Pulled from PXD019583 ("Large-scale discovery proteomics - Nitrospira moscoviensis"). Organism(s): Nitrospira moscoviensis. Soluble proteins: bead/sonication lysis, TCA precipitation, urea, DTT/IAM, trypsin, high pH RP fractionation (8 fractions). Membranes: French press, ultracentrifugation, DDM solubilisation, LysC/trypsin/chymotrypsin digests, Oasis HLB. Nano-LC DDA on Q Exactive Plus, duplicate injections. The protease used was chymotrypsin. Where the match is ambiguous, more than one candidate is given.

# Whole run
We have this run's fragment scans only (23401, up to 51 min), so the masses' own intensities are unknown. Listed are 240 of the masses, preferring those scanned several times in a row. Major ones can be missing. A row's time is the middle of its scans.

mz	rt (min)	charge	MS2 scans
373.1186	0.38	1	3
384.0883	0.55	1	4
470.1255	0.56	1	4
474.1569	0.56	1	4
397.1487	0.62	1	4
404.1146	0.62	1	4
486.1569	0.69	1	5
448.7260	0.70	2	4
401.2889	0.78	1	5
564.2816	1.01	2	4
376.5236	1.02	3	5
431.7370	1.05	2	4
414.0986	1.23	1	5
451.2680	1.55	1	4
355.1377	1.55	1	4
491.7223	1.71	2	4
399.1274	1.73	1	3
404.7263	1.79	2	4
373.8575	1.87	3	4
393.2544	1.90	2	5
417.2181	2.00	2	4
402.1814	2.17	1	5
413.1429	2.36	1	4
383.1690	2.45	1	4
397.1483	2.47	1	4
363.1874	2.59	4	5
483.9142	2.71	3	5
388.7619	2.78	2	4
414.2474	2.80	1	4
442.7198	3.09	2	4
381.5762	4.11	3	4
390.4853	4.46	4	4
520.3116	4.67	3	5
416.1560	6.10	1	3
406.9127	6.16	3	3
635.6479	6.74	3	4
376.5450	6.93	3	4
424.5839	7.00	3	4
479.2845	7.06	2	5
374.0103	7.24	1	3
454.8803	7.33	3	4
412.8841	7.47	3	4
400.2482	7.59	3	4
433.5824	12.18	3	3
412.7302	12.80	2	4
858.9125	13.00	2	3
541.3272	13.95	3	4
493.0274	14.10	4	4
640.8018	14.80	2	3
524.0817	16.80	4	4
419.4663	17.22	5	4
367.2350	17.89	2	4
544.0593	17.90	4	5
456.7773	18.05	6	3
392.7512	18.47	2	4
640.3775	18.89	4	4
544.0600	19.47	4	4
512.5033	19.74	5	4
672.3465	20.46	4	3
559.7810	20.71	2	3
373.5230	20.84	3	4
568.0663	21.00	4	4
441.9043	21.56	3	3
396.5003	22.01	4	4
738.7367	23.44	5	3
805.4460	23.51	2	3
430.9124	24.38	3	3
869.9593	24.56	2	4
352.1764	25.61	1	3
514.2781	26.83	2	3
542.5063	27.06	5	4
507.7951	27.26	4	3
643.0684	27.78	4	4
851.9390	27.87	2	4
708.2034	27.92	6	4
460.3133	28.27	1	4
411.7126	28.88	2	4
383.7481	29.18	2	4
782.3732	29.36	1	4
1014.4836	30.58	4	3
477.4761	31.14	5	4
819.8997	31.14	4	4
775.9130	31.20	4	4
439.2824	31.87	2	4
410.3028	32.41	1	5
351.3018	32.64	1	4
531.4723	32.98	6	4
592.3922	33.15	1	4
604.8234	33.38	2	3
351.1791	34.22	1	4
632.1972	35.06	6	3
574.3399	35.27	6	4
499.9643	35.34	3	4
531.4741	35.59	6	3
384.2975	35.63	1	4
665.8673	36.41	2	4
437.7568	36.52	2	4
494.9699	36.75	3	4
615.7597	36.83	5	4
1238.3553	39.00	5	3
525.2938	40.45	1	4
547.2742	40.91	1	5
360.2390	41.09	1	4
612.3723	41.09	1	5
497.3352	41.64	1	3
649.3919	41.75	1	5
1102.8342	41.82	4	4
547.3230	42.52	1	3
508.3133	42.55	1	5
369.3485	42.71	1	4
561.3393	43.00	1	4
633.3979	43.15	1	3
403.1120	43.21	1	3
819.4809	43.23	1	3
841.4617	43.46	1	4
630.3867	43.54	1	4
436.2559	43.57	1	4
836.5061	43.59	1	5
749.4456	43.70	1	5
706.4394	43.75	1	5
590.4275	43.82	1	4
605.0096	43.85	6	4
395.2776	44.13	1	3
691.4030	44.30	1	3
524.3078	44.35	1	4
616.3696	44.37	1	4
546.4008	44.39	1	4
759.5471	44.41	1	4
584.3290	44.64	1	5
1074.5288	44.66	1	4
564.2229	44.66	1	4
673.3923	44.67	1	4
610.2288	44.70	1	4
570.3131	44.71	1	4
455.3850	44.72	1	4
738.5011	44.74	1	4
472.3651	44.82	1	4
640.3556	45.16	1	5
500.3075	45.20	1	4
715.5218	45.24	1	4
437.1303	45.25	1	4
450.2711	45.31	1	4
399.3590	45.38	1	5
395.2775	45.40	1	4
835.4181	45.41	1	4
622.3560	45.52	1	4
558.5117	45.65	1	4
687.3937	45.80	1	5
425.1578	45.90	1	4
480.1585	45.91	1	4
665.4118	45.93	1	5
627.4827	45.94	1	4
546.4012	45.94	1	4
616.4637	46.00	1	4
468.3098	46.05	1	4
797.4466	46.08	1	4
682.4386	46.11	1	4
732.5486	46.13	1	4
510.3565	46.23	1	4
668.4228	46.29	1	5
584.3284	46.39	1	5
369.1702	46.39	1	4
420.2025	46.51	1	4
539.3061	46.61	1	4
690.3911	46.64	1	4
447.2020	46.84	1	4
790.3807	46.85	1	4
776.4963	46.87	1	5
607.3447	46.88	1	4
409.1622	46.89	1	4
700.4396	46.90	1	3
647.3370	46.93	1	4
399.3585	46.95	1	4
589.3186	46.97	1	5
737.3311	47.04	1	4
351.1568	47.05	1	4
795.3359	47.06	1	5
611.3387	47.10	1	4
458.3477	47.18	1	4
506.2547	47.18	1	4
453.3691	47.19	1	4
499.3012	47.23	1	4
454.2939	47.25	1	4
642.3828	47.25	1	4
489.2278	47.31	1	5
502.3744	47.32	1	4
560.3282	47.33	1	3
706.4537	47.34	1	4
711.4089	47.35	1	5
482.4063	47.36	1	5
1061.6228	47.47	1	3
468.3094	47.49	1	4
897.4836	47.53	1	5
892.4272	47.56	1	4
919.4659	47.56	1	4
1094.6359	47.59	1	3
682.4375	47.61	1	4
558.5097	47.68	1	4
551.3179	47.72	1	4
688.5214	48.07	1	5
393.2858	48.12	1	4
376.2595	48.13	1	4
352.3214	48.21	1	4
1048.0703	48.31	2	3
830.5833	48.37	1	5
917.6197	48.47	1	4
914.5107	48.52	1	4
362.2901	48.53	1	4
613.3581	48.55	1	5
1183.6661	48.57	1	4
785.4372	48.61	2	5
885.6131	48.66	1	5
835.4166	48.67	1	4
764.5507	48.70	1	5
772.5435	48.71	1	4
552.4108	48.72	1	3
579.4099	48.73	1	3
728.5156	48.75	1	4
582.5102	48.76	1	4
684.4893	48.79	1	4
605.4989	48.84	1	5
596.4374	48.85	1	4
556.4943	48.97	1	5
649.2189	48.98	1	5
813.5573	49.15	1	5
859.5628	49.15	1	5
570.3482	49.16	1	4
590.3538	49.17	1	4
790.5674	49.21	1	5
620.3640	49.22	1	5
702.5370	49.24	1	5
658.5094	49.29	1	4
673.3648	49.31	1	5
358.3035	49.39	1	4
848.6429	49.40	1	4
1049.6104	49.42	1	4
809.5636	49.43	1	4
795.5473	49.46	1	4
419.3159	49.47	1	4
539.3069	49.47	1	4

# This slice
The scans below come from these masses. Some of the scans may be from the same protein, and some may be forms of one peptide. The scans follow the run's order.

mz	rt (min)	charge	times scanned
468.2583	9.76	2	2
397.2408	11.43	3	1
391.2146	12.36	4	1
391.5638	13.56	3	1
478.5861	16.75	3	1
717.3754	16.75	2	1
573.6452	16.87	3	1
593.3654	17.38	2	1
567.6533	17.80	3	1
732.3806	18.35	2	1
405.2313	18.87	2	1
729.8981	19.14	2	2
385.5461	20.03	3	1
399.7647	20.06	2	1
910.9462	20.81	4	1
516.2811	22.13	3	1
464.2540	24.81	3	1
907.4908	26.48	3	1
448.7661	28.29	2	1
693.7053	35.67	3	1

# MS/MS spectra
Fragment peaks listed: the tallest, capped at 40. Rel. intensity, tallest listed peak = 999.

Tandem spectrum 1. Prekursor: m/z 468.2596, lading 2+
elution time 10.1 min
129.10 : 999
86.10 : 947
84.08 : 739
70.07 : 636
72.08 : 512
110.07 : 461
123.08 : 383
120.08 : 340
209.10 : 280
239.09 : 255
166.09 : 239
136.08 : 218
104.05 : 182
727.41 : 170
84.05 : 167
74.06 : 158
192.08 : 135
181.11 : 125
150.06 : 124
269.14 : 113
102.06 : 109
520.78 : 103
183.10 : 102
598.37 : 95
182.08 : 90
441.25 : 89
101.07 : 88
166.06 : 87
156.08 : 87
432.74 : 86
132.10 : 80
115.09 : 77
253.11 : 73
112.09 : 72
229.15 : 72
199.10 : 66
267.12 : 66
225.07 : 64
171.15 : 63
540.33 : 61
Leading candidate: AHEVRNPL
How sure: 0.85
Fragment assignments:
132.10: y1
229.15: y2
598.37: y5
727.41: y6
432.74: y7²⁺
209.10: b2
181.11: a2
70.07: imm P
72.08: imm V
84.05: imm E-H2O
86.10: imm L/I
102.06: imm E
110.07: imm H
112.09: imm R-NH3

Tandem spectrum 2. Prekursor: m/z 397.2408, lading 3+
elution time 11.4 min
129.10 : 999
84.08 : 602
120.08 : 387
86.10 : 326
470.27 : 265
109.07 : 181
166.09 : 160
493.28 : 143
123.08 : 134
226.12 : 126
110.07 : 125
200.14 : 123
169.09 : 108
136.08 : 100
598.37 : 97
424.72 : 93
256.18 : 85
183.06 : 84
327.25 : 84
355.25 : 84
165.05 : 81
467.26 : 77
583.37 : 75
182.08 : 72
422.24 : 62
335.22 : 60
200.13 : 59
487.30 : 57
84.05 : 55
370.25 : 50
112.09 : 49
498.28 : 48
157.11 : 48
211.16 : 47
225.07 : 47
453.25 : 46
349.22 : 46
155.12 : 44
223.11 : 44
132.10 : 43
Leading candidate: RVVDKVAKAGF
How sure: 0.99
Fragment assignments:
166.09: y1
223.11: y2
422.24: y4
493.28: y5
256.18: b2
355.25: b3
470.27: b4
598.37: b5
349.22: b6²⁺
453.25: b4-NH3
327.25: a3
370.25: internal-VAKA
84.08: imm K-NH3
112.09: imm R-NH3
120.08: imm F

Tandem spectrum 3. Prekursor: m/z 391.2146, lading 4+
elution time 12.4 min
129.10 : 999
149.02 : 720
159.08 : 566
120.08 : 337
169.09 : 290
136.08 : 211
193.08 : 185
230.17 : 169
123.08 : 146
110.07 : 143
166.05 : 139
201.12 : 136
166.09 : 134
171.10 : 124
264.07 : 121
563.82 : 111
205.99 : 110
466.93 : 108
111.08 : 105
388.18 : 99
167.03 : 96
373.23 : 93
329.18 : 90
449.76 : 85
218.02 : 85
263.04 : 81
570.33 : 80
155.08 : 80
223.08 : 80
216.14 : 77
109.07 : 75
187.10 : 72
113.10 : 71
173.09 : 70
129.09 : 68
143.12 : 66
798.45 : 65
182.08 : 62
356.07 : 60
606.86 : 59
Leading candidate: no peptide assigned

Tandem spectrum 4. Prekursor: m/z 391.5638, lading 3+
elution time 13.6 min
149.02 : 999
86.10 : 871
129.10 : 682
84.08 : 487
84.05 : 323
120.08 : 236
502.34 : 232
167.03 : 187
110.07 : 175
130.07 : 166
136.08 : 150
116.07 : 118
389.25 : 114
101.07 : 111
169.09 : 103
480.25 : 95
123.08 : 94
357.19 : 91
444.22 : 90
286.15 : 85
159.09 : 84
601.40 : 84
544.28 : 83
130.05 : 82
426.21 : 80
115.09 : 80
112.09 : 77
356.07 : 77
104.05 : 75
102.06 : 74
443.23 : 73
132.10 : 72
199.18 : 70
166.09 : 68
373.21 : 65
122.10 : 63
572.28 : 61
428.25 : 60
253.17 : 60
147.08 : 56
Leading candidate: REASQVIRTL
How sure: 0.99
Fragment assignments:
132.10: y1
389.25: y3
502.34: y4
601.40: y5
286.15: b2
357.19: b3
444.22: b4
572.28: b5
426.21: b4-H2O
544.28: a5
428.25: internal-SQVI
84.05: imm E-H2O
86.10: imm L/I
101.07: imm Q
102.06: imm E
112.09: imm R-NH3

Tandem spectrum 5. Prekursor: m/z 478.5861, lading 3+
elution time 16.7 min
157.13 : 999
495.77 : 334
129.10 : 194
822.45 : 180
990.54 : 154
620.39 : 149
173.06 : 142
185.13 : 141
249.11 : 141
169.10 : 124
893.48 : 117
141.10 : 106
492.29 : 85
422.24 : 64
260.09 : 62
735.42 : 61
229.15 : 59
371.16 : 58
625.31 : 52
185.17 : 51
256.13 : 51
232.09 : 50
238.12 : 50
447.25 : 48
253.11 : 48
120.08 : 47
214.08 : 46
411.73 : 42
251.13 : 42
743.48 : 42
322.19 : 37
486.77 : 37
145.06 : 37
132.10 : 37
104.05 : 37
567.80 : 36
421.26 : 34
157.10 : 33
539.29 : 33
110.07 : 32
Leading candidate: AIDGSPASDKAVRF
How sure: 0.99
Fragment assignments:
322.19: y2
421.26: y3
492.29: y4
620.39: y5
735.42: y6
822.45: y7
411.73: y7²⁺
893.48: y8
447.25: y8²⁺
990.54: y9
495.77: y9²⁺
539.29: y10²⁺
567.80: y11²⁺
625.31: y12²⁺
185.13: b2
486.77: y9-H2O²⁺
157.13: a2
141.10: internal-PA-CO
145.06: internal-GS
169.10: internal-PA
173.06: internal-DG
238.12: internal-SPA-H2O
256.13: internal-SPA
260.09: internal-DGS
371.16: internal-PASD
120.08: imm F

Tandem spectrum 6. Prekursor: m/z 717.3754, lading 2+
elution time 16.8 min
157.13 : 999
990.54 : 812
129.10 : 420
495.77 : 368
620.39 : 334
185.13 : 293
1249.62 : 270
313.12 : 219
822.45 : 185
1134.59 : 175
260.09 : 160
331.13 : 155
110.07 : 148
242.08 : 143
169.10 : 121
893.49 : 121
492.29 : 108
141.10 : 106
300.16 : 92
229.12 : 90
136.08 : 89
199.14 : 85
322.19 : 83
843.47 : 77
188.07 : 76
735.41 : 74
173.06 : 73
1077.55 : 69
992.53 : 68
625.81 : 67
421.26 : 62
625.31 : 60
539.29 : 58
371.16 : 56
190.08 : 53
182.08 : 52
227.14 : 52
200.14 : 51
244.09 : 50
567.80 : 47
The same neutral mass as scan 5, in a different charge state and at about the same time. Shared peaks include scan 5's y6, y7, y8, y9, y9²⁺, y10²⁺, y11²⁺ and y12²⁺.
Leading candidate: AIDGSPASDKAVRF
How sure: 0.99
Fragment assignments:
322.19: y2
421.26: y3
492.29: y4
620.39: y5
735.41: y6
822.45: y7
893.49: y8
990.54: y9
495.77: y9²⁺
539.29: y10²⁺
1134.59: y11
567.80: y11²⁺
1249.62: y12
625.31: y12²⁺
185.13: b2
300.16: b3
157.13: a2
141.10: internal-PA-CO
169.10: internal-PA
173.06: internal-DG
200.14: internal-KA
229.12: internal-ID
242.08: internal-DGS-H2O
260.09: internal-DGS
371.16: internal-PASD
625.81: y12²⁺ M+1

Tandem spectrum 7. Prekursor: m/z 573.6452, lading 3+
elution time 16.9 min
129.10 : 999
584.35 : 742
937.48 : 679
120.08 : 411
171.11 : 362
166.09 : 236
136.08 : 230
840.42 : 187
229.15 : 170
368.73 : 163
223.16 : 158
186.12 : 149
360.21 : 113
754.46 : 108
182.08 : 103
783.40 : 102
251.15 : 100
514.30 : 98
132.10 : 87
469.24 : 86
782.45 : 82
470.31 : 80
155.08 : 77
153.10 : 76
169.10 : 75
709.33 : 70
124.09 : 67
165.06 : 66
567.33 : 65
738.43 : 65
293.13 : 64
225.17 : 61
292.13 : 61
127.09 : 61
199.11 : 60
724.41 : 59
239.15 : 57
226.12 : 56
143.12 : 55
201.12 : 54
Leading candidate: VRTINPTPGGPDREPL
How sure: 0.99
Fragment assignments:
132.10: y1
229.15: y2
514.30: y4
783.40: y7
840.42: y8
937.48: y9
469.24: y9²⁺
470.31: b4
584.35: b5
782.45: b7
239.15: b2-NH3
567.33: b5-NH3
754.46: a7

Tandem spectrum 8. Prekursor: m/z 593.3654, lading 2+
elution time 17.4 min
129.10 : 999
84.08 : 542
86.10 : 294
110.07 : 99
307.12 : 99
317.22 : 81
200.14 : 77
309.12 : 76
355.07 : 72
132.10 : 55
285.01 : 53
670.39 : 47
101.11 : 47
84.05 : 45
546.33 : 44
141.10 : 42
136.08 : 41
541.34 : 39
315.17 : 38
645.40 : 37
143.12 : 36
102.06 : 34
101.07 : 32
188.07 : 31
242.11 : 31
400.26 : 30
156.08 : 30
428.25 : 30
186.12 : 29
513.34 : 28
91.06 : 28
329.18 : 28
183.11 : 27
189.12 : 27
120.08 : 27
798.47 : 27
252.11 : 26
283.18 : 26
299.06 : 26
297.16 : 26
Leading candidate: KADLIVTGAKGL
How sure: 0.99
Fragment assignments:
132.10: y1
189.12: y2
317.22: y3
546.33: y6
645.40: y7
200.14: b2
315.17: b3
428.25: b4
541.34: b5
798.47: b8
183.11: b2-NH3
297.16: b3-H2O
101.11: a1
400.26: a4
513.34: a5
329.18: internal-VTGA
84.08: imm K-NH3
86.10: imm L/I

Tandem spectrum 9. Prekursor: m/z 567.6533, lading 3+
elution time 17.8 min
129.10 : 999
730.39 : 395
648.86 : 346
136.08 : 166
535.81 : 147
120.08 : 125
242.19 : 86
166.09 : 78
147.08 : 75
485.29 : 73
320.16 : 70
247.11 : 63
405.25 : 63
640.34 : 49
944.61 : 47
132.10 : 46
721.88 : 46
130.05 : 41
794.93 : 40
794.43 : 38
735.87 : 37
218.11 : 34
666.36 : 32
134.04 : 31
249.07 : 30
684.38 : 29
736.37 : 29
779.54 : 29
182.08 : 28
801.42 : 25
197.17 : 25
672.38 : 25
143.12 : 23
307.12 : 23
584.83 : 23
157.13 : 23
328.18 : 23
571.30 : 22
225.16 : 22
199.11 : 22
Leading candidate: LKYPELREAGRAVAQ
How sure: 0.99
Fragment assignments:
147.08: y1
218.11: y2
672.38: y7
801.42: y8
535.81: y10²⁺
648.86: y12²⁺
730.39: y13²⁺
794.43: y14²⁺
242.19: b2
405.25: b3
130.05: y1-NH3
640.34: y12-NH3²⁺
721.88: y13-NH3²⁺
225.16: b2-NH3
684.38: b12-NH3²⁺
136.08: imm Y
794.93: y14²⁺ M+1

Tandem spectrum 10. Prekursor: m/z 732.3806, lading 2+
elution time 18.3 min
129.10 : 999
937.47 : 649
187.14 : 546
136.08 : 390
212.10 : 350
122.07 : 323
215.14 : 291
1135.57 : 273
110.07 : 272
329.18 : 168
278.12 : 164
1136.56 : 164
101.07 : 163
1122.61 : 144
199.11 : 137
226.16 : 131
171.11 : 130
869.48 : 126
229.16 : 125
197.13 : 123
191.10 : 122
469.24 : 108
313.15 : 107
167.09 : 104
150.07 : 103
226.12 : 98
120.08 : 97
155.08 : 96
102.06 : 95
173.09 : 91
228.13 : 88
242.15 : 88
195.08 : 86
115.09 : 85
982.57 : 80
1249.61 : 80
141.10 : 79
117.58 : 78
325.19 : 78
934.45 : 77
Against scan 7, the neutral mass is about 255.17 Da lighter. Shared peaks include scan 7's y2, y9 and y9²⁺. Shifted by that mass: that scan's b4 to 215.14 (b2 here), b5 to 329.18 (b3 here).
Leading candidate: TINPTPGGPDREPL
How sure: 0.90
Fragment assignments:
229.16: y2
937.47: y9
469.24: y9²⁺
1135.57: y11
1249.61: y12
215.14: b2
329.18: b3
197.13: b2-H2O
187.14: a2
212.10: internal-PGG
313.15: internal-NPT
325.19: internal-INP
102.06: imm E

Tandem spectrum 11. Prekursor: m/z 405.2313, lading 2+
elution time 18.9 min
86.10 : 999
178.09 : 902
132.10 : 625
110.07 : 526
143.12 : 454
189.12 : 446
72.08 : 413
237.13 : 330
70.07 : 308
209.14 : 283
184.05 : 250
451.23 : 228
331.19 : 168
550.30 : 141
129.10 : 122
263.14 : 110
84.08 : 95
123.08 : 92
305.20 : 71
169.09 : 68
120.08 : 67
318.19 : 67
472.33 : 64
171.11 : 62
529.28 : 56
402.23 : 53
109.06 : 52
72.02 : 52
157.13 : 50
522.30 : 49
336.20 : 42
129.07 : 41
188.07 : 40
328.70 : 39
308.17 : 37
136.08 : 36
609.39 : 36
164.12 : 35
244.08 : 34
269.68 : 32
Leading candidate: HVVDVAGL
How sure: 0.99
Fragment assignments:
132.10: y1
189.12: y2
237.13: b2
336.20: b3
451.23: b4
550.30: b5
171.11: y2-H2O
318.19: b3-H2O
209.14: a2
129.07: internal-AG
72.08: imm V
86.10: imm L/I
110.07: imm H

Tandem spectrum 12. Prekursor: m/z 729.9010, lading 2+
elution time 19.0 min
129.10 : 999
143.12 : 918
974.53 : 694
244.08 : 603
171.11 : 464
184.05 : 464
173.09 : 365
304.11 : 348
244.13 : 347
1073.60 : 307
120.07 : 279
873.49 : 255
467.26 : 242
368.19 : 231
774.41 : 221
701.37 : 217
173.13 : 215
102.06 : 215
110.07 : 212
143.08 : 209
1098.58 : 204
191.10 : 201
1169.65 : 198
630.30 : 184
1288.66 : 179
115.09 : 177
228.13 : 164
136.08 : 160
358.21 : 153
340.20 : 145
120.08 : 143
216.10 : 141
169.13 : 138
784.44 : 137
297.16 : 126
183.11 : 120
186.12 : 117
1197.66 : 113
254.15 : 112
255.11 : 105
Leading candidate: GLGGTVTVERGAVAAT
How sure: 0.99
Fragment assignments:
120.07: y1
191.10: y2
774.41: y8
873.49: y9
974.53: y10
1073.60: y11
1288.66: y14
171.11: b2
228.13: b3
1098.58: b12
1197.66: b13
102.06: y1-H2O
173.09: y2-H2O
244.13: y3-H2O
368.19: b5-H2O
467.26: b6-H2O
143.12: a2
115.09: internal-AA-CO
143.08: internal-AA
216.10: internal-GGT

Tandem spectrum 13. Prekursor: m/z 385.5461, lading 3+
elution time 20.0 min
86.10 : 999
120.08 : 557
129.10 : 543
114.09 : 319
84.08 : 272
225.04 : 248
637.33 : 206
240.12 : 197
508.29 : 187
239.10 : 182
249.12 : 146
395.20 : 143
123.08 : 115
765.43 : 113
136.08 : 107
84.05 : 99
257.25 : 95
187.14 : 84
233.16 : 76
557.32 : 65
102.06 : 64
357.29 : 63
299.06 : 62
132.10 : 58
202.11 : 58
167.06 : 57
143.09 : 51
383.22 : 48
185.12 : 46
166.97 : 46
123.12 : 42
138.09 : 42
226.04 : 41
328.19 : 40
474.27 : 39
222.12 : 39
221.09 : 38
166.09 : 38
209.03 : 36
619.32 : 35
Leading candidate: LFEKELGRY
How sure: 0.99
Fragment assignments:
395.20: y3
508.29: y4
637.33: y5
765.43: y6
383.22: y6²⁺
619.32: y5-H2O
233.16: a2
84.05: imm E-H2O
84.08: imm K-NH3
86.10: imm L/I
102.06: imm E
120.08: imm F
136.08: imm Y

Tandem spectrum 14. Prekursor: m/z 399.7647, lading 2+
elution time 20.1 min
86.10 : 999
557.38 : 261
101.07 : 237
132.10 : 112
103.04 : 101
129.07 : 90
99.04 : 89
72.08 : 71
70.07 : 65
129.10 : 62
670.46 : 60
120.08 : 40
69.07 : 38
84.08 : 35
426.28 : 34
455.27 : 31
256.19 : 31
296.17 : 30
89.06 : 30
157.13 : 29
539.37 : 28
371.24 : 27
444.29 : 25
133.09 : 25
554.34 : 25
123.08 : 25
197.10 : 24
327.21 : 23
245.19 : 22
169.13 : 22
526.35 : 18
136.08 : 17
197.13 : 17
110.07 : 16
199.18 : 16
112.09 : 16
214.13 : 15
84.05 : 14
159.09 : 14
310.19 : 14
Leading candidate: GAIGRVLL
How sure: 0.99
Fragment assignments:
132.10: y1
245.19: y2
557.38: y5
670.46: y6
129.07: b2
455.27: b5
554.34: b6
101.07: a2
526.35: a6
214.13: internal-GR
327.21: internal-IGR
426.28: internal-IGRV
72.08: imm V
86.10: imm L/I
112.09: imm R-NH3

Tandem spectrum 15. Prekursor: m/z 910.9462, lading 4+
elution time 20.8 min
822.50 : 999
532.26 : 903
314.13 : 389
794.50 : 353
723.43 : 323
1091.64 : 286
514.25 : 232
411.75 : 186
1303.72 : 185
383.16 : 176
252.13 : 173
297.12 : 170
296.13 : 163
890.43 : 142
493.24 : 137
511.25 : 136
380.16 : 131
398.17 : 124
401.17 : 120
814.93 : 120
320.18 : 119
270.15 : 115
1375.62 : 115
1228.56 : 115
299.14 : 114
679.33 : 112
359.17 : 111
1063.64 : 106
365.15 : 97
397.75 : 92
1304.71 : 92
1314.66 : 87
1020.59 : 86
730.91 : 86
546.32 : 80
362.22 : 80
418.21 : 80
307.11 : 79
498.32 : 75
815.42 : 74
Leading candidate: no confident match

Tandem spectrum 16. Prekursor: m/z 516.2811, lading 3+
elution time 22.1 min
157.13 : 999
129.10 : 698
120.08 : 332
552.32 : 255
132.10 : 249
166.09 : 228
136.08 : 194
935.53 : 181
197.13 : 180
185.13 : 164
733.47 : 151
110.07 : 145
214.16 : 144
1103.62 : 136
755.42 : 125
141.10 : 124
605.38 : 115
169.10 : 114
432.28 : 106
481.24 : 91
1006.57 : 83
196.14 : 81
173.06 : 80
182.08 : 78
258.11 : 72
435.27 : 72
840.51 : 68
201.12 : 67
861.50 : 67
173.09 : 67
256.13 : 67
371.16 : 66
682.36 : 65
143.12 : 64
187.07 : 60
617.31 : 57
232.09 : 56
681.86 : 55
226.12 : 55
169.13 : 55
Against scan 5, this peptide measures about 113.09 Da heavier. Shared peaks include scan 5's b2. Moved by the same mass: scan 5's y2 to 435.27 (y3 here), y4 to 605.38 (y5 here), y5 to 733.47 (y6 here), y7 to 935.53 (y8 here), y8 to 1006.57 (y9 here).
Leading candidate: AIDGSPASDKAVRFL
How sure: 0.99
Fragment assignments:
132.10: y1
435.27: y3
605.38: y5
733.47: y6
935.53: y8
1006.57: y9
1103.62: y10
552.32: y10²⁺
681.86: y13²⁺
185.13: b2
157.13: a2
141.10: internal-PA-CO
169.10: internal-PA
173.06: internal-DG
256.13: internal-SPA
371.16: internal-PASD
120.08: imm F
682.36: y13²⁺ M+1

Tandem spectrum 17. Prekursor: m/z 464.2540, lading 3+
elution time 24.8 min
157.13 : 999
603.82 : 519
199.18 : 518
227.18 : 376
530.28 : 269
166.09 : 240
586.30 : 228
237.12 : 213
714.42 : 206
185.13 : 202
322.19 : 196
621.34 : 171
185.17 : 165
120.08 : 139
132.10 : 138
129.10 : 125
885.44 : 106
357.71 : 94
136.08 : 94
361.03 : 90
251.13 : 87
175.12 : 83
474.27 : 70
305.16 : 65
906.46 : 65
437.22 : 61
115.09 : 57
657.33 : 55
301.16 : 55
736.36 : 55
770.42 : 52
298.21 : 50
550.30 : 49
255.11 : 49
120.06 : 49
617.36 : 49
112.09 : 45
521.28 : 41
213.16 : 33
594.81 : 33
Leading candidate: AIGSRGLDALDRF
How sure: 0.99
Fragment assignments:
166.09: y1
322.19: y2
437.22: y3
550.30: y4
621.34: y5
736.36: y6
906.46: y8
603.82: y11²⁺
185.13: b2
770.42: b8
305.16: y2-NH3
594.81: y11-H2O²⁺
157.13: a2
301.16: internal-GSR
112.09: imm R-NH3
120.08: imm F

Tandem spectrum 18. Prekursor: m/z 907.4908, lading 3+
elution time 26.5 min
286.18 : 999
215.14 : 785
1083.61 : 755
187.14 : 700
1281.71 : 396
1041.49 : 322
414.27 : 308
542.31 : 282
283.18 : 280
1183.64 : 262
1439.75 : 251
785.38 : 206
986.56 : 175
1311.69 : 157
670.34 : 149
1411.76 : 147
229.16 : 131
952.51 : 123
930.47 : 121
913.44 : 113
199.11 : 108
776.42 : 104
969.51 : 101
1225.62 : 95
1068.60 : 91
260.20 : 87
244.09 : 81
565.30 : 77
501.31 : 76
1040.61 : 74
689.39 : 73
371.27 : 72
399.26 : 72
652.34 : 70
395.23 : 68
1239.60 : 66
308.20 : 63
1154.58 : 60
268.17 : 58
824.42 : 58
Leading candidate: TLALPDRTTVDQQPTPPLSSTSPGKL
How sure: 0.99
Fragment assignments:
260.20: y2
414.27: y4
501.31: y5
689.39: y7
776.42: y8
986.56: y10
1083.61: y11
542.31: y11²⁺
1281.71: y13
215.14: b2
286.18: b3
399.26: b4
1183.64: b11
1311.69: b12
1439.75: b13
268.17: b3-H2O
952.51: b9-NH3
187.14: a2
371.27: a4
1411.76: a13
199.11: internal-PT
244.09: internal-DQ
283.18: internal-PGK
308.20: internal-PPL
395.23: internal-PPLS

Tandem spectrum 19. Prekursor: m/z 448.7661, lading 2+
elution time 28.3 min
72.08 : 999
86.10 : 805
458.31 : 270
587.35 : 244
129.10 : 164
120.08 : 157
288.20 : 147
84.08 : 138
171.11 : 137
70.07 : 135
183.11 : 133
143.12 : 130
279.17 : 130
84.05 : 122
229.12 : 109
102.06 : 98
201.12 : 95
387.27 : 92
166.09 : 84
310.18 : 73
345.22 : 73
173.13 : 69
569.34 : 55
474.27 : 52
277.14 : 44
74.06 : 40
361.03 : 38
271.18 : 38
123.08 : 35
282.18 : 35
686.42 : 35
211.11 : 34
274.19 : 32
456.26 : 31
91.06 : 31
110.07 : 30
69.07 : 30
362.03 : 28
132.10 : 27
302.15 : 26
Leading candidate: [Gln->pyro-Glu]-QVVEAVRL
How sure: 0.99
Fragment assignments:
132.10: y1
288.20: y2
387.27: y3
458.31: y4
587.35: y5
686.42: y6
211.11: b2
310.18: b3
271.18: y2-NH3
569.34: y5-H2O
84.05: a1
183.11: a2
282.18: a3
143.12: internal-AV-CO
171.11: internal-AV
201.12: internal-VE-CO
229.12: internal-VE
456.26: internal-EAVR
72.08: imm V
86.10: imm L/I
102.06: imm E

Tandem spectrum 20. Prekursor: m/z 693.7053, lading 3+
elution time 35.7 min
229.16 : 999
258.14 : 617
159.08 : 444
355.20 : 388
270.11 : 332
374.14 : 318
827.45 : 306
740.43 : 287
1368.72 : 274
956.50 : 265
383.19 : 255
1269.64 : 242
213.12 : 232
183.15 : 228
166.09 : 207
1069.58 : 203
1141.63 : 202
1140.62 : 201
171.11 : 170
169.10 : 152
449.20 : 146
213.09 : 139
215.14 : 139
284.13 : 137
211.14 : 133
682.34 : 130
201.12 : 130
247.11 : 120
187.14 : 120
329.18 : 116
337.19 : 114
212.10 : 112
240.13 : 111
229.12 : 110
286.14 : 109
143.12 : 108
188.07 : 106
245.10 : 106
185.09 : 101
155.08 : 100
Leading candidate: SAVAPDGIVEAIESPAHRFL
How sure: 0.99
Fragment assignments:
740.43: y6
827.45: y7
956.50: y8
1069.58: y9
1140.62: y10
1269.64: y11
1368.72: y12
159.08: b2
258.14: b3
329.18: b4
240.13: b3-H2O
270.11: internal-PDG
284.13: internal-APD
286.14: internal-DGI
383.19: internal-VAPD

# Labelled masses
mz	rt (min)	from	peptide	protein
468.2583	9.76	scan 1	AHEVRNPL	histidine kinase (A0A0K2GAB1)
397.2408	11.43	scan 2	RVVDKVAKAGF	Putative Universal stress protein UspA (A0A0K2GH77)
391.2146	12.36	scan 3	unknown	-
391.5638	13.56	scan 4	REASQVIRTL	cysNC
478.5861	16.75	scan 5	AIDGSPASDKAVRF	Putative Universal stress protein UspA (A0A0K2GH77)
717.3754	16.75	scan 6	AIDGSPASDKAVRF	Putative Universal stress protein UspA (A0A0K2GH77)
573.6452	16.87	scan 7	VRTINPTPGGPDREPL	Putative Universal stress protein UspA (A0A0K2GH77)
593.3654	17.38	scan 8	KADLIVTGAKGL	Putative Universal stress protein UspA (A0A0K2GH77)
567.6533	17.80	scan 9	LKYPELREAGRAVAQ	Putative Universal stress protein UspA (A0A0K2GH77)
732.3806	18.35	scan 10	TINPTPGGPDREPL	Putative Universal stress protein UspA (A0A0K2GH77)
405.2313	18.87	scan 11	HVVDVAGL	Putative Universal stress protein UspA (A0A0K2GH77)
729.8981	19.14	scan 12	GLGGTVTVERGAVAAT	Putative Universal stress protein UspA (A0A0K2GH77)
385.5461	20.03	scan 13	LFEKELGRY	histidine kinase (A0A0K2GAB1)
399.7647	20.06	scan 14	GAIGRVLL	Putative Universal stress protein UspA (A0A0K2GH77)
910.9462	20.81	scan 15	unknown	-
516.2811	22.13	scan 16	AIDGSPASDKAVRFL	Putative Universal stress protein UspA (A0A0K2GH77)
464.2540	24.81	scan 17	AIGSRGLDALDRF	Putative Universal stress protein UspA (A0A0K2GH77)
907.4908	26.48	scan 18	TLALPDRTTVDQQPTPPLSSTSPGKL	histidine kinase (A0A0K2GAB1)
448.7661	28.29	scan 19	[Gln->pyro-Glu]-QVVEAVRL	Putative Universal stress protein UspA (A0A0K2GH77)
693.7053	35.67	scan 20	SAVAPDGIVEAIESPAHRFL	gamma-glutamyl-gamma-aminobutyrate hydrolase (A0A0K2G6R9)

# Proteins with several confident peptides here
- Scans 1, 13 and 18: 3 peptides of histidine kinase (NITMOv2_1387, A0A0K2GAB1). These scans cover residues 343-351, 494-501 and 703-728 of its 747 residues.
- Scans 2, 5, 6, 7, 8, 9, 10, 11, 12, 14, 16, 17 and 19: 12 peptides of Putative Universal stress protein UspA (NITMOv2_3819, A0A0K2GH77). These scans cover residues 35-42, 85-100, 113-125, 158-188, 199-232 and 247-266 of its 285 residues.